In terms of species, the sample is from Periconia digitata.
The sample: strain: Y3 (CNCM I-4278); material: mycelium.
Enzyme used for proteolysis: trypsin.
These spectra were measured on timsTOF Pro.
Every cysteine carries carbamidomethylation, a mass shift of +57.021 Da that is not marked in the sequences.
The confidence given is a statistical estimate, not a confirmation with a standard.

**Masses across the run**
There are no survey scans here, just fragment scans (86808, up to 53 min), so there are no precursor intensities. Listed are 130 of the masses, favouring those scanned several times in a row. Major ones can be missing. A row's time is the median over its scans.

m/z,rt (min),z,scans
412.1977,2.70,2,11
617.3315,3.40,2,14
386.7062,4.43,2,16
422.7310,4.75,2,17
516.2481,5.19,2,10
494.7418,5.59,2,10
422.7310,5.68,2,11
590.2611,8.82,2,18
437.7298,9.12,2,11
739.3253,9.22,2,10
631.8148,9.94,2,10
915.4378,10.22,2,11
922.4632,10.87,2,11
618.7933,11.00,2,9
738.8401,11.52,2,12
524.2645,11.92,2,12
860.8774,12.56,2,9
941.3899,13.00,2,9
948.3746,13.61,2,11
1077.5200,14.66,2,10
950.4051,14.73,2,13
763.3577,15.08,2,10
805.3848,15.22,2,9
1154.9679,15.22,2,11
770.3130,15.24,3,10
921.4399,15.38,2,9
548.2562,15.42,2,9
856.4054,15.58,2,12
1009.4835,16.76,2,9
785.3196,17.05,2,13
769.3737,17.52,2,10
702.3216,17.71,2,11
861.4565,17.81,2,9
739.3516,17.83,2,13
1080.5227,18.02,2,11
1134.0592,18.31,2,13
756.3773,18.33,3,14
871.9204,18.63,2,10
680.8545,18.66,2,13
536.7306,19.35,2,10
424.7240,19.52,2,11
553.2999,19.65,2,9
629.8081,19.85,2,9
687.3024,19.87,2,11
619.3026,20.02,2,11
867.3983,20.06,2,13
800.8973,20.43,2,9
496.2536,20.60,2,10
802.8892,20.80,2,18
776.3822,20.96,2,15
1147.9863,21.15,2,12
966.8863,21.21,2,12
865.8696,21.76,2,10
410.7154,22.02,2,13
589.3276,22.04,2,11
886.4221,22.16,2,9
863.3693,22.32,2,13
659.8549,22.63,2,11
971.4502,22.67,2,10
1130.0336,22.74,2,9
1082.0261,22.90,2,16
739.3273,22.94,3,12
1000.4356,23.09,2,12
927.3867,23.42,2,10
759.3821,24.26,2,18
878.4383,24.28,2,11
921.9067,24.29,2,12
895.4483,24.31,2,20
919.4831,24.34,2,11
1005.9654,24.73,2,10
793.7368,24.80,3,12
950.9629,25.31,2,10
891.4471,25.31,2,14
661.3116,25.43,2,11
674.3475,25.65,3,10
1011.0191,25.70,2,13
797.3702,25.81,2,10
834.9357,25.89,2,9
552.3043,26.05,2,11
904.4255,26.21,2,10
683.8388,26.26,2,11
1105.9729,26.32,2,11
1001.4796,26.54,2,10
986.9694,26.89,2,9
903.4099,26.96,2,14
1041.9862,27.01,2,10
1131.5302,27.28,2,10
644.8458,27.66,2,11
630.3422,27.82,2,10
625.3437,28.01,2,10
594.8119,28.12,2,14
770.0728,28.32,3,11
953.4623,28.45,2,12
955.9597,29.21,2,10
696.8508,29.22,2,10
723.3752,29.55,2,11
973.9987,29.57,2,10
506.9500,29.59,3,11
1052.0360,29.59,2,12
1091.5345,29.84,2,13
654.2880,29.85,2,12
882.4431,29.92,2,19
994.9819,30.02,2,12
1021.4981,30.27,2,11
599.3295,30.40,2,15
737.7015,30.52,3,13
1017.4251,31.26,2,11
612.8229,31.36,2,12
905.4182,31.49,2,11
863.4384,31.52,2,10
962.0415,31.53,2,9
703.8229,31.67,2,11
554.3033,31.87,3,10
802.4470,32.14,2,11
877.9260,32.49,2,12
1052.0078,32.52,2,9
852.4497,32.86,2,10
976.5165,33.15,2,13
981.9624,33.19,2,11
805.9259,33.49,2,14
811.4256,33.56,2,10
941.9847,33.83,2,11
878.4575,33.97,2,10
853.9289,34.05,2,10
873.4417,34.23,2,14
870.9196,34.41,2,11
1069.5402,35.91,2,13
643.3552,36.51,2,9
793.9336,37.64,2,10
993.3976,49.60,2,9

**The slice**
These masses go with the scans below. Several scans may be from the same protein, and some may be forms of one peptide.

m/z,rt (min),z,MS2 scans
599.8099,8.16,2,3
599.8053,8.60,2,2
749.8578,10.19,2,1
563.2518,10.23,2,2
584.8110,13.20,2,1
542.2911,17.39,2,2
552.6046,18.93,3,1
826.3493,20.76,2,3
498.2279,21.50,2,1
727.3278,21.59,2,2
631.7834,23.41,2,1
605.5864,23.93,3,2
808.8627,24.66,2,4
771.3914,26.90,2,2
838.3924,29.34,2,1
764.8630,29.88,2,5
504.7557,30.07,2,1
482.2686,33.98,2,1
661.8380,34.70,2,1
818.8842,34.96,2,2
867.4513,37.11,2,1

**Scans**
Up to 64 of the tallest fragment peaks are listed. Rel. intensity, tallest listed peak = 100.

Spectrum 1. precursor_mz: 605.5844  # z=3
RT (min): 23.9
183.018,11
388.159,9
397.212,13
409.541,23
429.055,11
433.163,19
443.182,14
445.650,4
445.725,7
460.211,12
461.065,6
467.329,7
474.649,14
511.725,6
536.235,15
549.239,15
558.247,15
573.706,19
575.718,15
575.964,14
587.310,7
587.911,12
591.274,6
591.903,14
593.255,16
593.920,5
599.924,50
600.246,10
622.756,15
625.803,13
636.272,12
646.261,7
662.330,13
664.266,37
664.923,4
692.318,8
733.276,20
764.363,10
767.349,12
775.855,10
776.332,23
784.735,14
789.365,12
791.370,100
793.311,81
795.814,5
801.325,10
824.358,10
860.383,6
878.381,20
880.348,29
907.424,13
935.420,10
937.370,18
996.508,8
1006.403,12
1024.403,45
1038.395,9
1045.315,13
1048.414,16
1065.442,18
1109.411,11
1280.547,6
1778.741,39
Interpretation: YRNDLESGSEEFTHM
Certainty: 99%
From: Chitin synthase (PDIGIT_LOCUS3280, A0A9W4U8R6)
Peak identities: [(388.159, "y3"), (511.725, "b9(2+)"), (549.239, "b4"), (599.924, "prec-NH3(3+)"), (646.261, "y5-H2O"), (662.330, "b5"), (664.266, "y5"), (791.370, "b6"), (793.311, "y6"), (824.358, "b14-H2O(2+)"), (860.383, "b7-H2O"), (880.348, "y7"), (907.424, "a8"), (935.420, "b8"), (937.370, "y8"), (1006.403, "y9-H2O"), (1024.403, "y9"), (1280.547, "b11")]

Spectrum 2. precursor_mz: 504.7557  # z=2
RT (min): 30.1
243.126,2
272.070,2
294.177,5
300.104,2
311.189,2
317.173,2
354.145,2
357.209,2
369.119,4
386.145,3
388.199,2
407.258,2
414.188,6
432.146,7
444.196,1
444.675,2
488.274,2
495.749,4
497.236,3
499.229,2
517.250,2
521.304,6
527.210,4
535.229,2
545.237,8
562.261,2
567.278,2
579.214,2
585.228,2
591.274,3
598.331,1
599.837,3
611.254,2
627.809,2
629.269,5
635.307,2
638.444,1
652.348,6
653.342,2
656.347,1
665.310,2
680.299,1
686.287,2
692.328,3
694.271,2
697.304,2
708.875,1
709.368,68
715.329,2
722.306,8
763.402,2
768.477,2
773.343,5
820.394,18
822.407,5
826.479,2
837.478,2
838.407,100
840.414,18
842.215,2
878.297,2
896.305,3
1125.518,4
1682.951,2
Interpretation: GIEGMNIFK
Certainty: 99%
From: Chitin synthase (PDIGIT_LOCUS3280, A0A9W4U8R6)
Peak identities: [(294.177, "y2"), (407.258, "y3"), (495.749, "prec-H2O(2+)"), (521.304, "y4"), (585.228, "b6-NH3"), (635.307, "y5-NH3"), (652.348, "y5"), (692.328, "y6-NH3"), (709.368, "y6"), (715.329, "b7"), (820.394, "y7-H2O"), (838.407, "y7")]

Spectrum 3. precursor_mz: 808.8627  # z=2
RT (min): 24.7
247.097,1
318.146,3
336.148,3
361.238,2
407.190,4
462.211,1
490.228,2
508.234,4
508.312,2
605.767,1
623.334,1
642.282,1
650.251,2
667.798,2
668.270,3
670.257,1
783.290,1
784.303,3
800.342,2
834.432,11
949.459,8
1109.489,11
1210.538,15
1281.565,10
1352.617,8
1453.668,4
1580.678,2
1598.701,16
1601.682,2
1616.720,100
Interpretation: YTAATCDPNDFTLK
Certainty: 99%
From: Chitin synthase (PDIGIT_LOCUS3280, A0A9W4U8R6)
Peak identities: [(318.146, "b3-H2O"), (361.238, "y3"), (407.190, "b4"), (490.228, "b5-H2O"), (508.234, "b5"), (508.312, "y4"), (605.767, "y10(2+)"), (623.334, "y5"), (650.251, "b6-H2O"), (667.798, "y12-H2O(2+)"), (668.270, "b6"), (783.290, "b7"), (800.342, "prec-NH3(2+)"), (834.432, "y7"), (949.459, "y8"), (1109.489, "y9"), (1210.538, "y10"), (1281.565, "y11"), (1352.617, "y12"), (1453.668, "y13"), (1616.720, "prec")]

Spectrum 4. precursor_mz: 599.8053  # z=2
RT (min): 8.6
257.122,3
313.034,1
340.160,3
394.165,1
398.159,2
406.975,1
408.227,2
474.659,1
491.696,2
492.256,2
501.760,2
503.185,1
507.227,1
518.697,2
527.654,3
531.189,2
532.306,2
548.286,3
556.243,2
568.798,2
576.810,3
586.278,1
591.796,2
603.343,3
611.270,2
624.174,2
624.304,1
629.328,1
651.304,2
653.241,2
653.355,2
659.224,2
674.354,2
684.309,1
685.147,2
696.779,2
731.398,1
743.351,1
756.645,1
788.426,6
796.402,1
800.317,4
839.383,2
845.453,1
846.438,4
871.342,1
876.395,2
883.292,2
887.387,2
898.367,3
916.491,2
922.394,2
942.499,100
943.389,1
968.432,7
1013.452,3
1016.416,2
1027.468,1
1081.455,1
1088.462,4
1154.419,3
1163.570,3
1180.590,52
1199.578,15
Interpretation: QQPGGGAATGGGLK
Certainty: 90%
From: Chitin synthase (PDIGIT_LOCUS3280, A0A9W4U8R6)
Peak identities: [(257.122, "b2"), (340.160, "internal-QPGG"), (394.165, "b4-NH3"), (507.227, "b6-H2O"), (532.306, "y6"), (603.343, "y7"), (731.398, "y9"), (788.426, "y10"), (845.453, "y11"), (922.394, "b12-NH3"), (942.499, "y12")]

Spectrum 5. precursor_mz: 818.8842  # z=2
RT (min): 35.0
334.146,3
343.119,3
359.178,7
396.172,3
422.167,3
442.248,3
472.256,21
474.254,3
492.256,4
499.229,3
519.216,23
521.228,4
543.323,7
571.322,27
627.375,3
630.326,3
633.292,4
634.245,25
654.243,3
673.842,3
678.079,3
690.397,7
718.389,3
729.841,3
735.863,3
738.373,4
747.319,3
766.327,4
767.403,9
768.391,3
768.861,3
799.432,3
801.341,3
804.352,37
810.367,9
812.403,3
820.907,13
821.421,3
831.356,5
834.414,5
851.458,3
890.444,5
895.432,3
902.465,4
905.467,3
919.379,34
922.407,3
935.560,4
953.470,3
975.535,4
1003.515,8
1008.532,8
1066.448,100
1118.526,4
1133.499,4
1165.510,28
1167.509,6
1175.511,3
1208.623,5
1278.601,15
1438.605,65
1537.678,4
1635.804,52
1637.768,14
Interpretation: VVCLVFDGIDPCDK
Certainty: 99%
From: Chitin synthase (PDIGIT_LOCUS3280, A0A9W4U8R6)
Peak identities: [(359.178, "b3"), (422.167, "y3"), (472.256, "b4"), (519.216, "y4"), (571.322, "b5"), (634.245, "y5"), (690.397, "a6"), (718.389, "b6"), (747.319, "y6"), (804.352, "y7"), (810.367, "prec-NH3(2+)"), (890.444, "b8"), (919.379, "y8"), (1003.515, "b9"), (1066.448, "y9"), (1118.526, "b10"), (1165.510, "y10"), (1278.601, "y11"), (1438.605, "y12"), (1537.678, "y13")]

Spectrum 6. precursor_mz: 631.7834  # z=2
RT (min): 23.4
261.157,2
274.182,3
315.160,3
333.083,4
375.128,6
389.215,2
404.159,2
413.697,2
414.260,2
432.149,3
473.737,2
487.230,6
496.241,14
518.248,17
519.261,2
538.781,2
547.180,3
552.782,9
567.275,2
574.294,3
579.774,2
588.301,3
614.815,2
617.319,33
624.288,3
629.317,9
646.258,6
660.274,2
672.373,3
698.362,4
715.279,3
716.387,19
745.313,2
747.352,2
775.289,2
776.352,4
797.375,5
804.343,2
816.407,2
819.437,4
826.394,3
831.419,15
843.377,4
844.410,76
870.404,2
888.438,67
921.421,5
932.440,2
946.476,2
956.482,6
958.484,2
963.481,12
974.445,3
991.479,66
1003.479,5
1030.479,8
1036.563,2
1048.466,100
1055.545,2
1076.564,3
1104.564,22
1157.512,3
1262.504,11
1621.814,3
Interpretation: DVCGDVVEDVR
Certainty: 99%
From: Phenylalanine--tRNA ligase, mitochondrial (PDIGIT_LOCUS12350, A0A9W4XY77)
Peak identities: [(274.182, "y2"), (333.083, "internal-CGD"), (375.128, "b3"), (389.215, "y3"), (404.159, "a4"), (432.149, "b4"), (518.248, "y4"), (547.180, "b5"), (617.319, "y5"), (646.258, "b6"), (716.387, "y6"), (745.313, "b7"), (831.419, "y7"), (888.438, "y8"), (1030.479, "y9-H2O"), (1048.466, "y9")]

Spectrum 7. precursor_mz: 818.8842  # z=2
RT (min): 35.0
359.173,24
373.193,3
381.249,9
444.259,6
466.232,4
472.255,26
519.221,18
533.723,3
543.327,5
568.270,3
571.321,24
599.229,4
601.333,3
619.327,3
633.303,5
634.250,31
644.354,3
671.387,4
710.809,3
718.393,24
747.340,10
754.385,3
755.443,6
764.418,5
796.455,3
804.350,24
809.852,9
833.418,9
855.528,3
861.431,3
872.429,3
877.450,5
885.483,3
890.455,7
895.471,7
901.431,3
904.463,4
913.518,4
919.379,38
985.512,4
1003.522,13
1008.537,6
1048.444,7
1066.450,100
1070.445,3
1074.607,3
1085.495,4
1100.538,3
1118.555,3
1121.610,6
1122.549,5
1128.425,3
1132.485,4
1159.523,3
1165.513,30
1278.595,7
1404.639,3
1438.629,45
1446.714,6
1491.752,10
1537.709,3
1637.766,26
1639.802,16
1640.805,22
The same precursor as scan 5 and at about the same time. Recurring here: scan 5's y5, y7, y8, y9, y10, y11, y12 and y13.
Interpretation: VVCLVFDGIDPCDK
Certainty: 99%
From: Chitin synthase (PDIGIT_LOCUS3280, A0A9W4U8R6)
Peak identities: [(359.173, "b3"), (444.259, "a4"), (472.255, "b4"), (519.221, "y4"), (533.723, "y9(2+)"), (543.327, "a5"), (571.321, "b5"), (634.250, "y5"), (710.809, "y12-H2O(2+)"), (718.393, "b6"), (747.340, "y6"), (804.350, "y7"), (833.418, "b7"), (872.429, "b8-H2O"), (890.455, "b8"), (919.379, "y8"), (985.512, "b9-H2O"), (1003.522, "b9"), (1048.444, "y9-H2O"), (1066.450, "y9"), (1100.538, "b10-H2O"), (1118.555, "b10"), (1165.513, "y10"), (1278.595, "y11"), (1438.629, "y12"), (1537.709, "y13")]

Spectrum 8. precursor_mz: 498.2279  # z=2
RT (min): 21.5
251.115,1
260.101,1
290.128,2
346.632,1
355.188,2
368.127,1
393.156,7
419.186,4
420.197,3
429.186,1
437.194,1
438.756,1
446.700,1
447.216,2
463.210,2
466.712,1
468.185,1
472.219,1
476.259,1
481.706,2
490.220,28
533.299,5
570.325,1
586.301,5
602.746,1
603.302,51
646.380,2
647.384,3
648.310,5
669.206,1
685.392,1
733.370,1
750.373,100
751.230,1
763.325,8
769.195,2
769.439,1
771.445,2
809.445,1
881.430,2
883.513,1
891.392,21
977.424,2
Interpretation: NMFLAEDR
Certainty: 99%
From: Chitin synthase (PDIGIT_LOCUS3280, A0A9W4U8R6)
Peak identities: [(393.156, "b3"), (419.186, "y3"), (472.219, "y4-H2O"), (490.220, "y4"), (603.302, "y5"), (750.373, "y6")]

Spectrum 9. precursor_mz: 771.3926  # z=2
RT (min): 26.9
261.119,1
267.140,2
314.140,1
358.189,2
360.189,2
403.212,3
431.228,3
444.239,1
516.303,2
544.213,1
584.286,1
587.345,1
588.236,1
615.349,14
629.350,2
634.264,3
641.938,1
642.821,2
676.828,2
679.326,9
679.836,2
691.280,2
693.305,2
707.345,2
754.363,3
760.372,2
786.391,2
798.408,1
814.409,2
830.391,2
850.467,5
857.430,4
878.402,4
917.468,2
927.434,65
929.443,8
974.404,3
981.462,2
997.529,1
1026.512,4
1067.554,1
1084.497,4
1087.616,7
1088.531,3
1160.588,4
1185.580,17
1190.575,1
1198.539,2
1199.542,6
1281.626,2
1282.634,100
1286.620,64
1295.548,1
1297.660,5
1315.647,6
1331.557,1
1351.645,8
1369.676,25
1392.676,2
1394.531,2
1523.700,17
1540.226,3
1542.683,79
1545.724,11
Interpretation: ALAPYVPPVENDEK
Certainty: 80%
Alternatives: none of these [20%]
From: Chitin synthase (PDIGIT_LOCUS3280, A0A9W4U8R6), if the peptide is right
Peak identities: [(360.189, "internal-PYV"), (431.228, "internal-APYV"), (615.349, "b6"), (634.264, "y5"), (679.326, "y12(2+)"), (830.391, "y7"), (927.434, "y8"), (1026.512, "y9"), (1286.620, "y11")]

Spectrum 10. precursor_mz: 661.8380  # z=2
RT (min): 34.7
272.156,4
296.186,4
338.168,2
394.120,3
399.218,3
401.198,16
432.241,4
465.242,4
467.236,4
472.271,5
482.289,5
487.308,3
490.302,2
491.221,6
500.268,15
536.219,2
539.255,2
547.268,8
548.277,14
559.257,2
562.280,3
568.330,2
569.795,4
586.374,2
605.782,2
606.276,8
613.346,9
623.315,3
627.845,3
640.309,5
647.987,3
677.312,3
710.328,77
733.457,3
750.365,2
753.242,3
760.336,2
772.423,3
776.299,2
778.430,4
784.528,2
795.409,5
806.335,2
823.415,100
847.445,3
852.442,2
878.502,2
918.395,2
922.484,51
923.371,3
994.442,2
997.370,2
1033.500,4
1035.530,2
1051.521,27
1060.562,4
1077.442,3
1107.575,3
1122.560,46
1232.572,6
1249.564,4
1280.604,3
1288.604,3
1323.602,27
Interpretation: SLAEVIYDDVAK
Certainty: 99%
From: Phenylalanine--tRNA ligase, mitochondrial (PDIGIT_LOCUS12350, A0A9W4XY77)
Peak identities: [(272.156, "b3"), (394.120, "internal-YDD"), (401.198, "b4"), (432.241, "y4"), (472.271, "a5"), (500.268, "b5"), (547.268, "y5"), (613.346, "b6"), (710.328, "y6"), (823.415, "y7"), (922.484, "y8"), (1033.500, "y9-H2O"), (1051.521, "y9"), (1122.560, "y10")]

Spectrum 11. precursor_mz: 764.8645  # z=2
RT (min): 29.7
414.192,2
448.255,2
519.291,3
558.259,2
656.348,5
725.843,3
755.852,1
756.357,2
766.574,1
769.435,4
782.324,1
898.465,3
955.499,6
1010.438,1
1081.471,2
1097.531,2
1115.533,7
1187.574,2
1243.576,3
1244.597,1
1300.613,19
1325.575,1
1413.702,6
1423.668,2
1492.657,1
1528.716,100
Interpretation: DLGGACGEIHAMLGK
Certainty: 99%
From: Chitin synthase (PDIGIT_LOCUS3280, A0A9W4U8R6)
Peak identities: [(414.192, "b5"), (448.255, "y4"), (519.291, "y5"), (558.259, "y10(2+)"), (656.348, "y6"), (755.852, "prec-H2O(2+)"), (756.357, "prec-NH3(2+)"), (769.435, "y7"), (898.465, "y8"), (955.499, "y9"), (1010.438, "b10"), (1081.471, "b11"), (1097.531, "y10-H2O"), (1115.533, "y10"), (1243.576, "y12"), (1300.613, "y13"), (1325.575, "b13"), (1413.702, "y14"), (1528.716, "prec")]

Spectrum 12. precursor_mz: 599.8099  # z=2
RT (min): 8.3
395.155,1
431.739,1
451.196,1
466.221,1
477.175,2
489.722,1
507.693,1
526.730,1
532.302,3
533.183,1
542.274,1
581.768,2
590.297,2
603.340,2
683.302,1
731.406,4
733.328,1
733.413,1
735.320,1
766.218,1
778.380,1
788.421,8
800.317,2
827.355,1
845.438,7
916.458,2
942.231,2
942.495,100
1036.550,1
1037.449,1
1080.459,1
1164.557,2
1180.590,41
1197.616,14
The same precursor as scan 4 and at about the same time. Recurring here: scan 4's y6, y7, y9, y10, y11 and y12.
Interpretation: QQPGGGAATGGGLK
Certainty: 90%
From: Chitin synthase (PDIGIT_LOCUS3280, A0A9W4U8R6)
Peak identities: [(451.196, "b5-NH3"), (532.302, "y6"), (603.340, "y7"), (731.406, "y9"), (788.421, "y10"), (845.438, "y11"), (942.495, "y12")]

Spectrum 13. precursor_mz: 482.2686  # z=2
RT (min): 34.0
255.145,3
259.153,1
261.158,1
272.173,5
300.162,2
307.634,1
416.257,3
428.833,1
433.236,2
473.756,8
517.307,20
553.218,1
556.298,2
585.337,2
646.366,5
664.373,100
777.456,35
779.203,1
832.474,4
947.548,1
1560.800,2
Interpretation: WLFTAIGR
Certainty: 99%
From: Chitin synthase (PDIGIT_LOCUS3280, A0A9W4U8R6)
Peak identities: [(261.158, "internal-LF"), (272.173, "a2"), (416.257, "y4"), (473.756, "prec-NH3(2+)"), (517.307, "y5"), (646.366, "y6-H2O"), (664.373, "y6"), (777.456, "y7")]

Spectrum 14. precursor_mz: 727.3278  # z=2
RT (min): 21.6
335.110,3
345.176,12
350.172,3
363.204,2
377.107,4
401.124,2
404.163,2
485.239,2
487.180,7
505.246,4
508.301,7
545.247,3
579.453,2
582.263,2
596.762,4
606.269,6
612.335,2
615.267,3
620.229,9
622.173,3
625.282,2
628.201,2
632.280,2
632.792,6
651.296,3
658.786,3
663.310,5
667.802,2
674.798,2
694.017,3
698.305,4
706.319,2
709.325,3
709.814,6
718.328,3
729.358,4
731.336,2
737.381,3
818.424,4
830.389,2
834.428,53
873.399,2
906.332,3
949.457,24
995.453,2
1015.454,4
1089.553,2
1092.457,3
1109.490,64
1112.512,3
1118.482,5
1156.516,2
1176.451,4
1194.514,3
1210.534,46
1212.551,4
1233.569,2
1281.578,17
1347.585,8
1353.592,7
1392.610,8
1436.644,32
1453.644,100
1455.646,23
Against scan 3, the neutral mass is about 163.07 Da lighter. The peaks in common include that scan's y7, y8, y9, y10 and y11. Shifted by that mass: that scan's b7 to 620.229 (b6 here).
Interpretation: TAATCDPNDFTLK
Certainty: 99%
From: Chitin synthase (PDIGIT_LOCUS3280, A0A9W4U8R6)
Peak identities: [(345.176, "b4"), (596.762, "y10-H2O(2+)"), (620.229, "b6"), (632.280, "y11-H2O(2+)"), (667.802, "y12-H2O(2+)"), (718.328, "prec-H2O(2+)"), (737.381, "y6"), (834.428, "y7"), (949.457, "y8"), (1092.457, "y9-NH3"), (1109.490, "y9"), (1176.451, "b11-H2O"), (1210.534, "y10"), (1281.578, "y11")]

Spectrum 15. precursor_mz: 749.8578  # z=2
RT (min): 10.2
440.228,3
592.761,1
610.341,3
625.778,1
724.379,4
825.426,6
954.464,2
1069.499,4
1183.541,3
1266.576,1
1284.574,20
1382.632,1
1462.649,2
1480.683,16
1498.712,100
Interpretation: TLTNDETNGLHQR
Certainty: 99%
From: Phenylalanine--tRNA ligase, mitochondrial (PDIGIT_LOCUS12350, A0A9W4XY77)
Peak identities: [(440.228, "y3"), (610.341, "y5"), (724.379, "y6"), (825.426, "y7"), (954.464, "y8"), (1069.499, "y9"), (1183.541, "y10"), (1266.576, "y11-H2O"), (1284.574, "y11"), (1498.712, "prec")]

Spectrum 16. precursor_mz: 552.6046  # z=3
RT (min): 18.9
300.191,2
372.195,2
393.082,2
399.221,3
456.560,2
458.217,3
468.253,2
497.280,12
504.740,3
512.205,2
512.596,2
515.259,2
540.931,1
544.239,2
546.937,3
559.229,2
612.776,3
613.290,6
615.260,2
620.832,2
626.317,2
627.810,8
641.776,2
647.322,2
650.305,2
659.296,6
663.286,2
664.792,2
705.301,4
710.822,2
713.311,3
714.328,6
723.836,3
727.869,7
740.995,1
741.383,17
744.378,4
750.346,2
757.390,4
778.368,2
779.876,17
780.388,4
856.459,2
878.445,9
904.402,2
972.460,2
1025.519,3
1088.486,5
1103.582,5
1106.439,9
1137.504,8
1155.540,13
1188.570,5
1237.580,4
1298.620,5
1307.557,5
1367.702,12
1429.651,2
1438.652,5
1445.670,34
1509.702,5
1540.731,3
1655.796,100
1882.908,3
Interpretation: PLEQYFHGDHTLAK
Certainty: 99%
From: Chitin synthase (PDIGIT_LOCUS3280, A0A9W4U8R6)
Peak identities: [(458.217, "b7(2+)"), (468.253, "b4"), (504.740, "y9-NH3(2+)"), (544.239, "b9(2+)"), (546.937, "prec-NH3(3+)"), (612.776, "b10(2+)"), (613.290, "b5-H2O"), (650.305, "y11-NH3(2+)"), (663.286, "b11(2+)"), (710.822, "b12-H2O(2+)"), (714.328, "y12-H2O(2+)"), (741.383, "y7"), (778.368, "b6"), (779.876, "y13(2+)"), (878.445, "y8"), (972.460, "b8"), (1025.519, "y9"), (1188.570, "y10"), (1298.620, "y11-H2O"), (1307.557, "b11-H2O"), (1438.652, "b12"), (1445.670, "y12"), (1509.702, "b13"), (1540.731, "y13-H2O"), (1655.796, "prec")]

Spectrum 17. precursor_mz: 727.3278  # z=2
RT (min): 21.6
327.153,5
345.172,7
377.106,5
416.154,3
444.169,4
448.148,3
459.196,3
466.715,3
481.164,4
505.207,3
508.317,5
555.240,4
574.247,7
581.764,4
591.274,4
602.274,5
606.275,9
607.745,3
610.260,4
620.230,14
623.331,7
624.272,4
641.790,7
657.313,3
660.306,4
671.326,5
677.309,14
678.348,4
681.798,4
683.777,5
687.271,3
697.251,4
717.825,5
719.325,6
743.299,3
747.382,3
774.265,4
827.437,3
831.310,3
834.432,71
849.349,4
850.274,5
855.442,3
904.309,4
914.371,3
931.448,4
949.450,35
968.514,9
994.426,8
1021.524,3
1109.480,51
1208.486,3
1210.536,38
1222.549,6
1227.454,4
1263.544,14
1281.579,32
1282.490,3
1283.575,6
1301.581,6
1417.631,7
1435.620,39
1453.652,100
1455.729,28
The same precursor as scan 14 and at about the same time. The peaks in common include scan 14's b4, b6, y7, y8, y9, y10 and y11.
Interpretation: TAATCDPNDFTLK
Certainty: 99%
From: Chitin synthase (PDIGIT_LOCUS3280, A0A9W4U8R6)
Peak identities: [(345.172, "b4"), (448.148, "internal-ATCD"), (466.715, "y8-NH3(2+)"), (505.207, "b5"), (508.317, "y4"), (555.240, "y9(2+)"), (620.230, "b6"), (623.331, "y5"), (831.310, "b8"), (834.432, "y7"), (931.448, "y8-H2O"), (949.450, "y8"), (1109.480, "y9"), (1210.536, "y10"), (1263.544, "y11-H2O"), (1281.579, "y11"), (1453.652, "prec")]

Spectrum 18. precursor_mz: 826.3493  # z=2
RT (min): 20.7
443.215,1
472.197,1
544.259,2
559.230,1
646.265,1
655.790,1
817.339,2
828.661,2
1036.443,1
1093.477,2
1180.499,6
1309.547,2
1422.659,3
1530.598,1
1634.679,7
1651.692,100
Interpretation: NDLESGSEEFTHMR
Certainty: 99%
From: Chitin synthase (PDIGIT_LOCUS3280, A0A9W4U8R6)
Peak identities: [(443.215, "y3"), (472.197, "b4"), (544.259, "y4"), (559.230, "b5"), (646.265, "y11-H2O(2+)"), (817.339, "prec-H2O(2+)"), (1036.443, "y8"), (1093.477, "y9"), (1180.499, "y10"), (1309.547, "y11"), (1422.659, "y12"), (1651.692, "prec")]

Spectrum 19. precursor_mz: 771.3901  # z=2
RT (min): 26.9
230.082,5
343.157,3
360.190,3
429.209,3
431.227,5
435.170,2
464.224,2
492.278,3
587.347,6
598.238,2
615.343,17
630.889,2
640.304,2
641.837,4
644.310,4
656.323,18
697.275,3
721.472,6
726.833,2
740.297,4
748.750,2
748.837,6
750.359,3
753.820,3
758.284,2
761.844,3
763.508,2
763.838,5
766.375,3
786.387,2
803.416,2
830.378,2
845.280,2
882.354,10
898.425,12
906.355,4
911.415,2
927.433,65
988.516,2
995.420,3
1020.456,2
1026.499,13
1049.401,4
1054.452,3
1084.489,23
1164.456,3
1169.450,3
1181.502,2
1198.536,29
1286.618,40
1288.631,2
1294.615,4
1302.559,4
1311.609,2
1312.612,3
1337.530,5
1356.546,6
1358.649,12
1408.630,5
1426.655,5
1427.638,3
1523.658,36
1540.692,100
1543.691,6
Interpretation: ALAPYVPPVENDEK
Certainty: 90%
From: Chitin synthase (PDIGIT_LOCUS3280, A0A9W4U8R6)
Peak identities: [(343.157, "internal-VEN"), (360.190, "internal-PYV"), (431.227, "internal-APYV"), (464.224, "y8(2+)"), (587.347, "a6"), (615.343, "b6"), (830.378, "y7"), (927.433, "y8"), (1026.499, "y9"), (1286.618, "y11")]

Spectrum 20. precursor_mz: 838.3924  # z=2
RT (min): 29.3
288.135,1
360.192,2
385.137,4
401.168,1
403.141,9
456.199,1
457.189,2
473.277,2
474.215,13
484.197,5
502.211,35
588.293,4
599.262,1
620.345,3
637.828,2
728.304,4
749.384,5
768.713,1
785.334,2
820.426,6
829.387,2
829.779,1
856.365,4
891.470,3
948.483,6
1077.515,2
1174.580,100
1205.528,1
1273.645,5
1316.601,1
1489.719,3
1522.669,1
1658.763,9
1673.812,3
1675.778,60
Interpretation: GETDVPEGAAEFIGQR
Certainty: 99%
From: Chitin synthase (PDIGIT_LOCUS3280, A0A9W4U8R6)
Peak identities: [(360.192, "y3"), (385.137, "b4-H2O"), (403.141, "b4"), (473.277, "y4"), (474.215, "a5"), (484.197, "b5-H2O"), (502.211, "b5"), (599.262, "b6"), (620.345, "y5"), (728.304, "b7"), (749.384, "y6"), (785.334, "b8"), (820.426, "y7"), (829.387, "prec-H2O(2+)"), (856.365, "b9"), (891.470, "y8"), (948.483, "y9"), (1077.515, "y10"), (1174.580, "y11"), (1273.645, "y12"), (1316.601, "b13"), (1489.719, "y14"), (1675.778, "prec")]

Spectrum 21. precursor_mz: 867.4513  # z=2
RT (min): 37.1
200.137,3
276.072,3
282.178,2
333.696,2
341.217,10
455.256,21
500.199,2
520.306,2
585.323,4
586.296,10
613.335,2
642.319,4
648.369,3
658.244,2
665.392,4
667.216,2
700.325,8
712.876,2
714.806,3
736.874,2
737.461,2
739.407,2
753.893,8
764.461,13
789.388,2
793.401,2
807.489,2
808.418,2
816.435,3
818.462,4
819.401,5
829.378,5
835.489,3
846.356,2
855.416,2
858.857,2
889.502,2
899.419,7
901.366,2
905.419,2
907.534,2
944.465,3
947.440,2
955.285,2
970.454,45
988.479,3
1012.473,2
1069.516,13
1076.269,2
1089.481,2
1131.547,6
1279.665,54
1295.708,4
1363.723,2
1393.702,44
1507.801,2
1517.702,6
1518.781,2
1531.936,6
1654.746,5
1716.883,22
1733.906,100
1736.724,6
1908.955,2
Interpretation: NLINPLVAAQNFEYK
Certainty: 99%
From: Chitin synthase (PDIGIT_LOCUS3280, A0A9W4U8R6)
Peak identities: [(200.137, "a2"), (341.217, "b3"), (455.256, "b4"), (586.296, "y4"), (648.369, "b6-NH3"), (665.392, "b6"), (700.325, "y5"), (753.893, "y13(2+)"), (764.461, "b7"), (818.462, "b8-NH3"), (835.489, "b8"), (889.502, "b9-NH3"), (899.419, "y7"), (970.454, "y8"), (1069.516, "y9"), (1279.665, "y11"), (1295.708, "b12"), (1393.702, "y12"), (1733.906, "prec")]

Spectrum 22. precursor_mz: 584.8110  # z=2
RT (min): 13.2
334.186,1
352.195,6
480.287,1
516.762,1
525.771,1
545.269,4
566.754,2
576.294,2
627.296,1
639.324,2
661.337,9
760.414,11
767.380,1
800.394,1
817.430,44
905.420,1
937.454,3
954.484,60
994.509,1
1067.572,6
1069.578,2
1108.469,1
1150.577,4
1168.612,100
Interpretation: TLHGVMQNIR
Certainty: 99%
From: Chitin synthase (PDIGIT_LOCUS3280, A0A9W4U8R6)
Peak identities: [(334.186, "b3-H2O"), (352.195, "b3"), (525.771, "y9-NH3(2+)"), (576.294, "prec-NH3(2+)"), (639.324, "b6"), (661.337, "y5"), (760.414, "y6"), (767.380, "b7"), (800.394, "y7-NH3"), (817.430, "y7"), (937.454, "y8-NH3"), (954.484, "y8"), (994.509, "b9"), (1067.572, "y9"), (1168.612, "prec")]

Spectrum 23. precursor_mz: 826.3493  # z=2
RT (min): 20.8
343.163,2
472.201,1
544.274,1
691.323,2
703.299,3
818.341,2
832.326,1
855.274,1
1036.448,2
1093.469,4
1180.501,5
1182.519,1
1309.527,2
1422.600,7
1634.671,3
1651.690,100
Same precursor as scan 18 and at about the same time. Shared peaks include that scan's b4, y8, y9, y10 and y11.
Interpretation: NDLESGSEEFTHMR
Certainty: 99%
From: Chitin synthase (PDIGIT_LOCUS3280, A0A9W4U8R6)
Peak identities: [(343.163, "b3"), (472.201, "b4"), (544.274, "y4"), (691.323, "y5"), (703.299, "b7"), (832.326, "b8"), (1036.448, "y8"), (1093.469, "y9"), (1180.501, "y10"), (1309.527, "y11"), (1651.690, "prec")]

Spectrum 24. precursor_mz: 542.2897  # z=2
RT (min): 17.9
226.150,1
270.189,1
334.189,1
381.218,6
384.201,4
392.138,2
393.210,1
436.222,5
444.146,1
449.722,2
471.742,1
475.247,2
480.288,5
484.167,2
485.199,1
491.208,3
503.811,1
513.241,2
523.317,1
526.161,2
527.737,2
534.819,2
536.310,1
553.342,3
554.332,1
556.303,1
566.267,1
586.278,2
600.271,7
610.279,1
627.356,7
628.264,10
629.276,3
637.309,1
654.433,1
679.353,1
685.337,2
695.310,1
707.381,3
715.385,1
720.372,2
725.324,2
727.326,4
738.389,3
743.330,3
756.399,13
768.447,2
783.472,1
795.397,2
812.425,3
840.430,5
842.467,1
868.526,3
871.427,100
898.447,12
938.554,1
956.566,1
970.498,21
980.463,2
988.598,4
Interpretation: LVDEFVHPK
Certainty: 99%
From: Phenylalanine--tRNA ligase, mitochondrial (PDIGIT_LOCUS12350, A0A9W4XY77)
Peak identities: [(381.218, "y3"), (384.201, "internal-FVH"), (436.222, "y7(2+)"), (480.288, "y4"), (491.208, "internal-VDEF"), (513.241, "internal-EFVH"), (586.278, "b5-H2O"), (627.356, "y5"), (738.389, "y6-H2O"), (756.399, "y6"), (812.425, "a7"), (840.430, "b7"), (871.427, "y7"), (970.498, "y8")]

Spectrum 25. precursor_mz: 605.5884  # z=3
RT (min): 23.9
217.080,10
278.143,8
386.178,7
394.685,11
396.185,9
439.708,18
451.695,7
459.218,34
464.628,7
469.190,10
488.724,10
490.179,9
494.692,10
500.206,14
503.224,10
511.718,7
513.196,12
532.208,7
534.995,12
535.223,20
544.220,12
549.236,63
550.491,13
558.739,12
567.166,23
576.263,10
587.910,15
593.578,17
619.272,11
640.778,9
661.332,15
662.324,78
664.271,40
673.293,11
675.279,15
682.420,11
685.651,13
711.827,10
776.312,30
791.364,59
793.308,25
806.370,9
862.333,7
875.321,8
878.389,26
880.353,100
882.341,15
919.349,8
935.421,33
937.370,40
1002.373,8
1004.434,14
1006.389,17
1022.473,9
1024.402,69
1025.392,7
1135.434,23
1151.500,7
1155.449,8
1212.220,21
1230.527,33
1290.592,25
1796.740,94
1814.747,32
Same precursor as scan 1 and at about the same time. The peaks in common include that scan's b5, b6, b8, y5, y6, y7, y8 and y9.
Interpretation: YRNDLESGSEEFTHM
Certainty: 99%
From: Chitin synthase (PDIGIT_LOCUS3280, A0A9W4U8R6)
Peak identities: [(217.080, "internal-ES"), (386.178, "internal-RND"), (396.185, "b6(2+)"), (439.708, "b7(2+)"), (459.218, "b8-H2O(2+)"), (469.190, "y8(2+)"), (503.224, "b9-NH3(2+)"), (532.208, "b4-NH3"), (535.223, "y4"), (549.236, "b4"), (576.263, "b10(2+)"), (640.778, "b11(2+)"), (662.324, "b5"), (664.271, "y5"), (791.364, "b6"), (793.308, "y6"), (862.333, "y7-H2O"), (878.389, "b7"), (880.353, "y7"), (919.349, "y8-H2O"), (935.421, "b8"), (937.370, "y8"), (1004.434, "b9-H2O"), (1006.389, "y9-H2O"), (1022.473, "b9"), (1024.402, "y9"), (1135.434, "y10-H2O"), (1151.500, "b10")]

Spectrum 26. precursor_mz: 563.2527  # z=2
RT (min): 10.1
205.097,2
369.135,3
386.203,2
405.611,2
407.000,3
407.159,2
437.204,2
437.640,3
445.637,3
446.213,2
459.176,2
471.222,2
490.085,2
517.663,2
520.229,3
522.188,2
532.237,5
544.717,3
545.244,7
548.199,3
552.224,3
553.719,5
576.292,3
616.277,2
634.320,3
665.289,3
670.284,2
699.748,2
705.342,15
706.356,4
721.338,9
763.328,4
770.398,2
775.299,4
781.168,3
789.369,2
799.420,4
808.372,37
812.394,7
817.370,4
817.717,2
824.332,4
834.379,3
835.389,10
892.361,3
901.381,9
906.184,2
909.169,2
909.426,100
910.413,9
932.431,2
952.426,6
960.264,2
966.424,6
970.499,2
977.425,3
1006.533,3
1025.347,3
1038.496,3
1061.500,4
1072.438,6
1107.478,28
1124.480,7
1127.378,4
Interpretation: SETSSTEAWK
Certainty: 30%
Alternatives: none of these [70%]
From: Chitin synthase (PDIGIT_LOCUS3280, A0A9W4U8R6), if the peptide is right
Peak identities: [(446.213, "y8-H2O(2+)"), (634.320, "y5"), (721.338, "y6"), (775.299, "b8-H2O"), (808.372, "y7"), (909.426, "y8")]

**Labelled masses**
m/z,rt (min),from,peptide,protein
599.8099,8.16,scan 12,QQPGGGAATGGGLK,Chitin synthase (A0A9W4U8R6)
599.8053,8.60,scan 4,QQPGGGAATGGGLK,Chitin synthase (A0A9W4U8R6)
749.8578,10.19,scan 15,TLTNDETNGLHQR,"Phenylalanine--tRNA ligase, mitochondrial (A0A9W4XY77)"
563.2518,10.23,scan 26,SETSSTEAWK (only a guess),"Chitin synthase (A0A9W4U8R6), if the peptide is right"
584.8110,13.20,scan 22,TLHGVMQNIR,Chitin synthase (A0A9W4U8R6)
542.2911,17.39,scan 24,LVDEFVHPK,"Phenylalanine--tRNA ligase, mitochondrial (A0A9W4XY77)"
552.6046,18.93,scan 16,PLEQYFHGDHTLAK,Chitin synthase (A0A9W4U8R6)
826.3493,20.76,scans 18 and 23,NDLESGSEEFTHMR,Chitin synthase (A0A9W4U8R6)
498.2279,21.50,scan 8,NMFLAEDR,Chitin synthase (A0A9W4U8R6)
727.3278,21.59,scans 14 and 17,TAATCDPNDFTLK,Chitin synthase (A0A9W4U8R6)
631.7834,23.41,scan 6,DVCGDVVEDVR,"Phenylalanine--tRNA ligase, mitochondrial (A0A9W4XY77)"
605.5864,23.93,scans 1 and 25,YRNDLESGSEEFTHM,Chitin synthase (A0A9W4U8R6)
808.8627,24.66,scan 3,YTAATCDPNDFTLK,Chitin synthase (A0A9W4U8R6)
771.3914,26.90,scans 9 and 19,ALAPYVPPVENDEK,Chitin synthase (A0A9W4U8R6)
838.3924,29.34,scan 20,GETDVPEGAAEFIGQR,Chitin synthase (A0A9W4U8R6)
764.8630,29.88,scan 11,DLGGACGEIHAMLGK,Chitin synthase (A0A9W4U8R6)
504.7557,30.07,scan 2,GIEGMNIFK,Chitin synthase (A0A9W4U8R6)
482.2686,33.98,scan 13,WLFTAIGR,Chitin synthase (A0A9W4U8R6)
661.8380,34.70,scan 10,SLAEVIYDDVAK,"Phenylalanine--tRNA ligase, mitochondrial (A0A9W4XY77)"
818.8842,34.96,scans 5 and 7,VVCLVFDGIDPCDK,Chitin synthase (A0A9W4U8R6)
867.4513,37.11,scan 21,NLINPLVAAQNFEYK,Chitin synthase (A0A9W4U8R6)

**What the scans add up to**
- Scans 1, 2, 3, 4, 5, 7, 8, 11, 12, 13, 14, 16, 17, 18, 19, 20, 21, 22, 23 and 25: 15 peptides of Chitin synthase (PDIGIT_LOCUS3280, A0A9W4U8R6). These scans cover residues 131-144, 177-206, 239-248, 270-283, 361-368, 401-415, 419-433, 468-481, 487-495, 497-504, 528-543 and 823-836 of its 920 residues. Scans 9 and 26 may belong here too.
- Scans 6, 10, 15 and 24: 4 peptides of Phenylalanine--tRNA ligase, mitochondrial (PDIGIT_LOCUS12350, A0A9W4XY77). These scans cover residues 199-210, 466-485 and 503-515 of its 529 residues.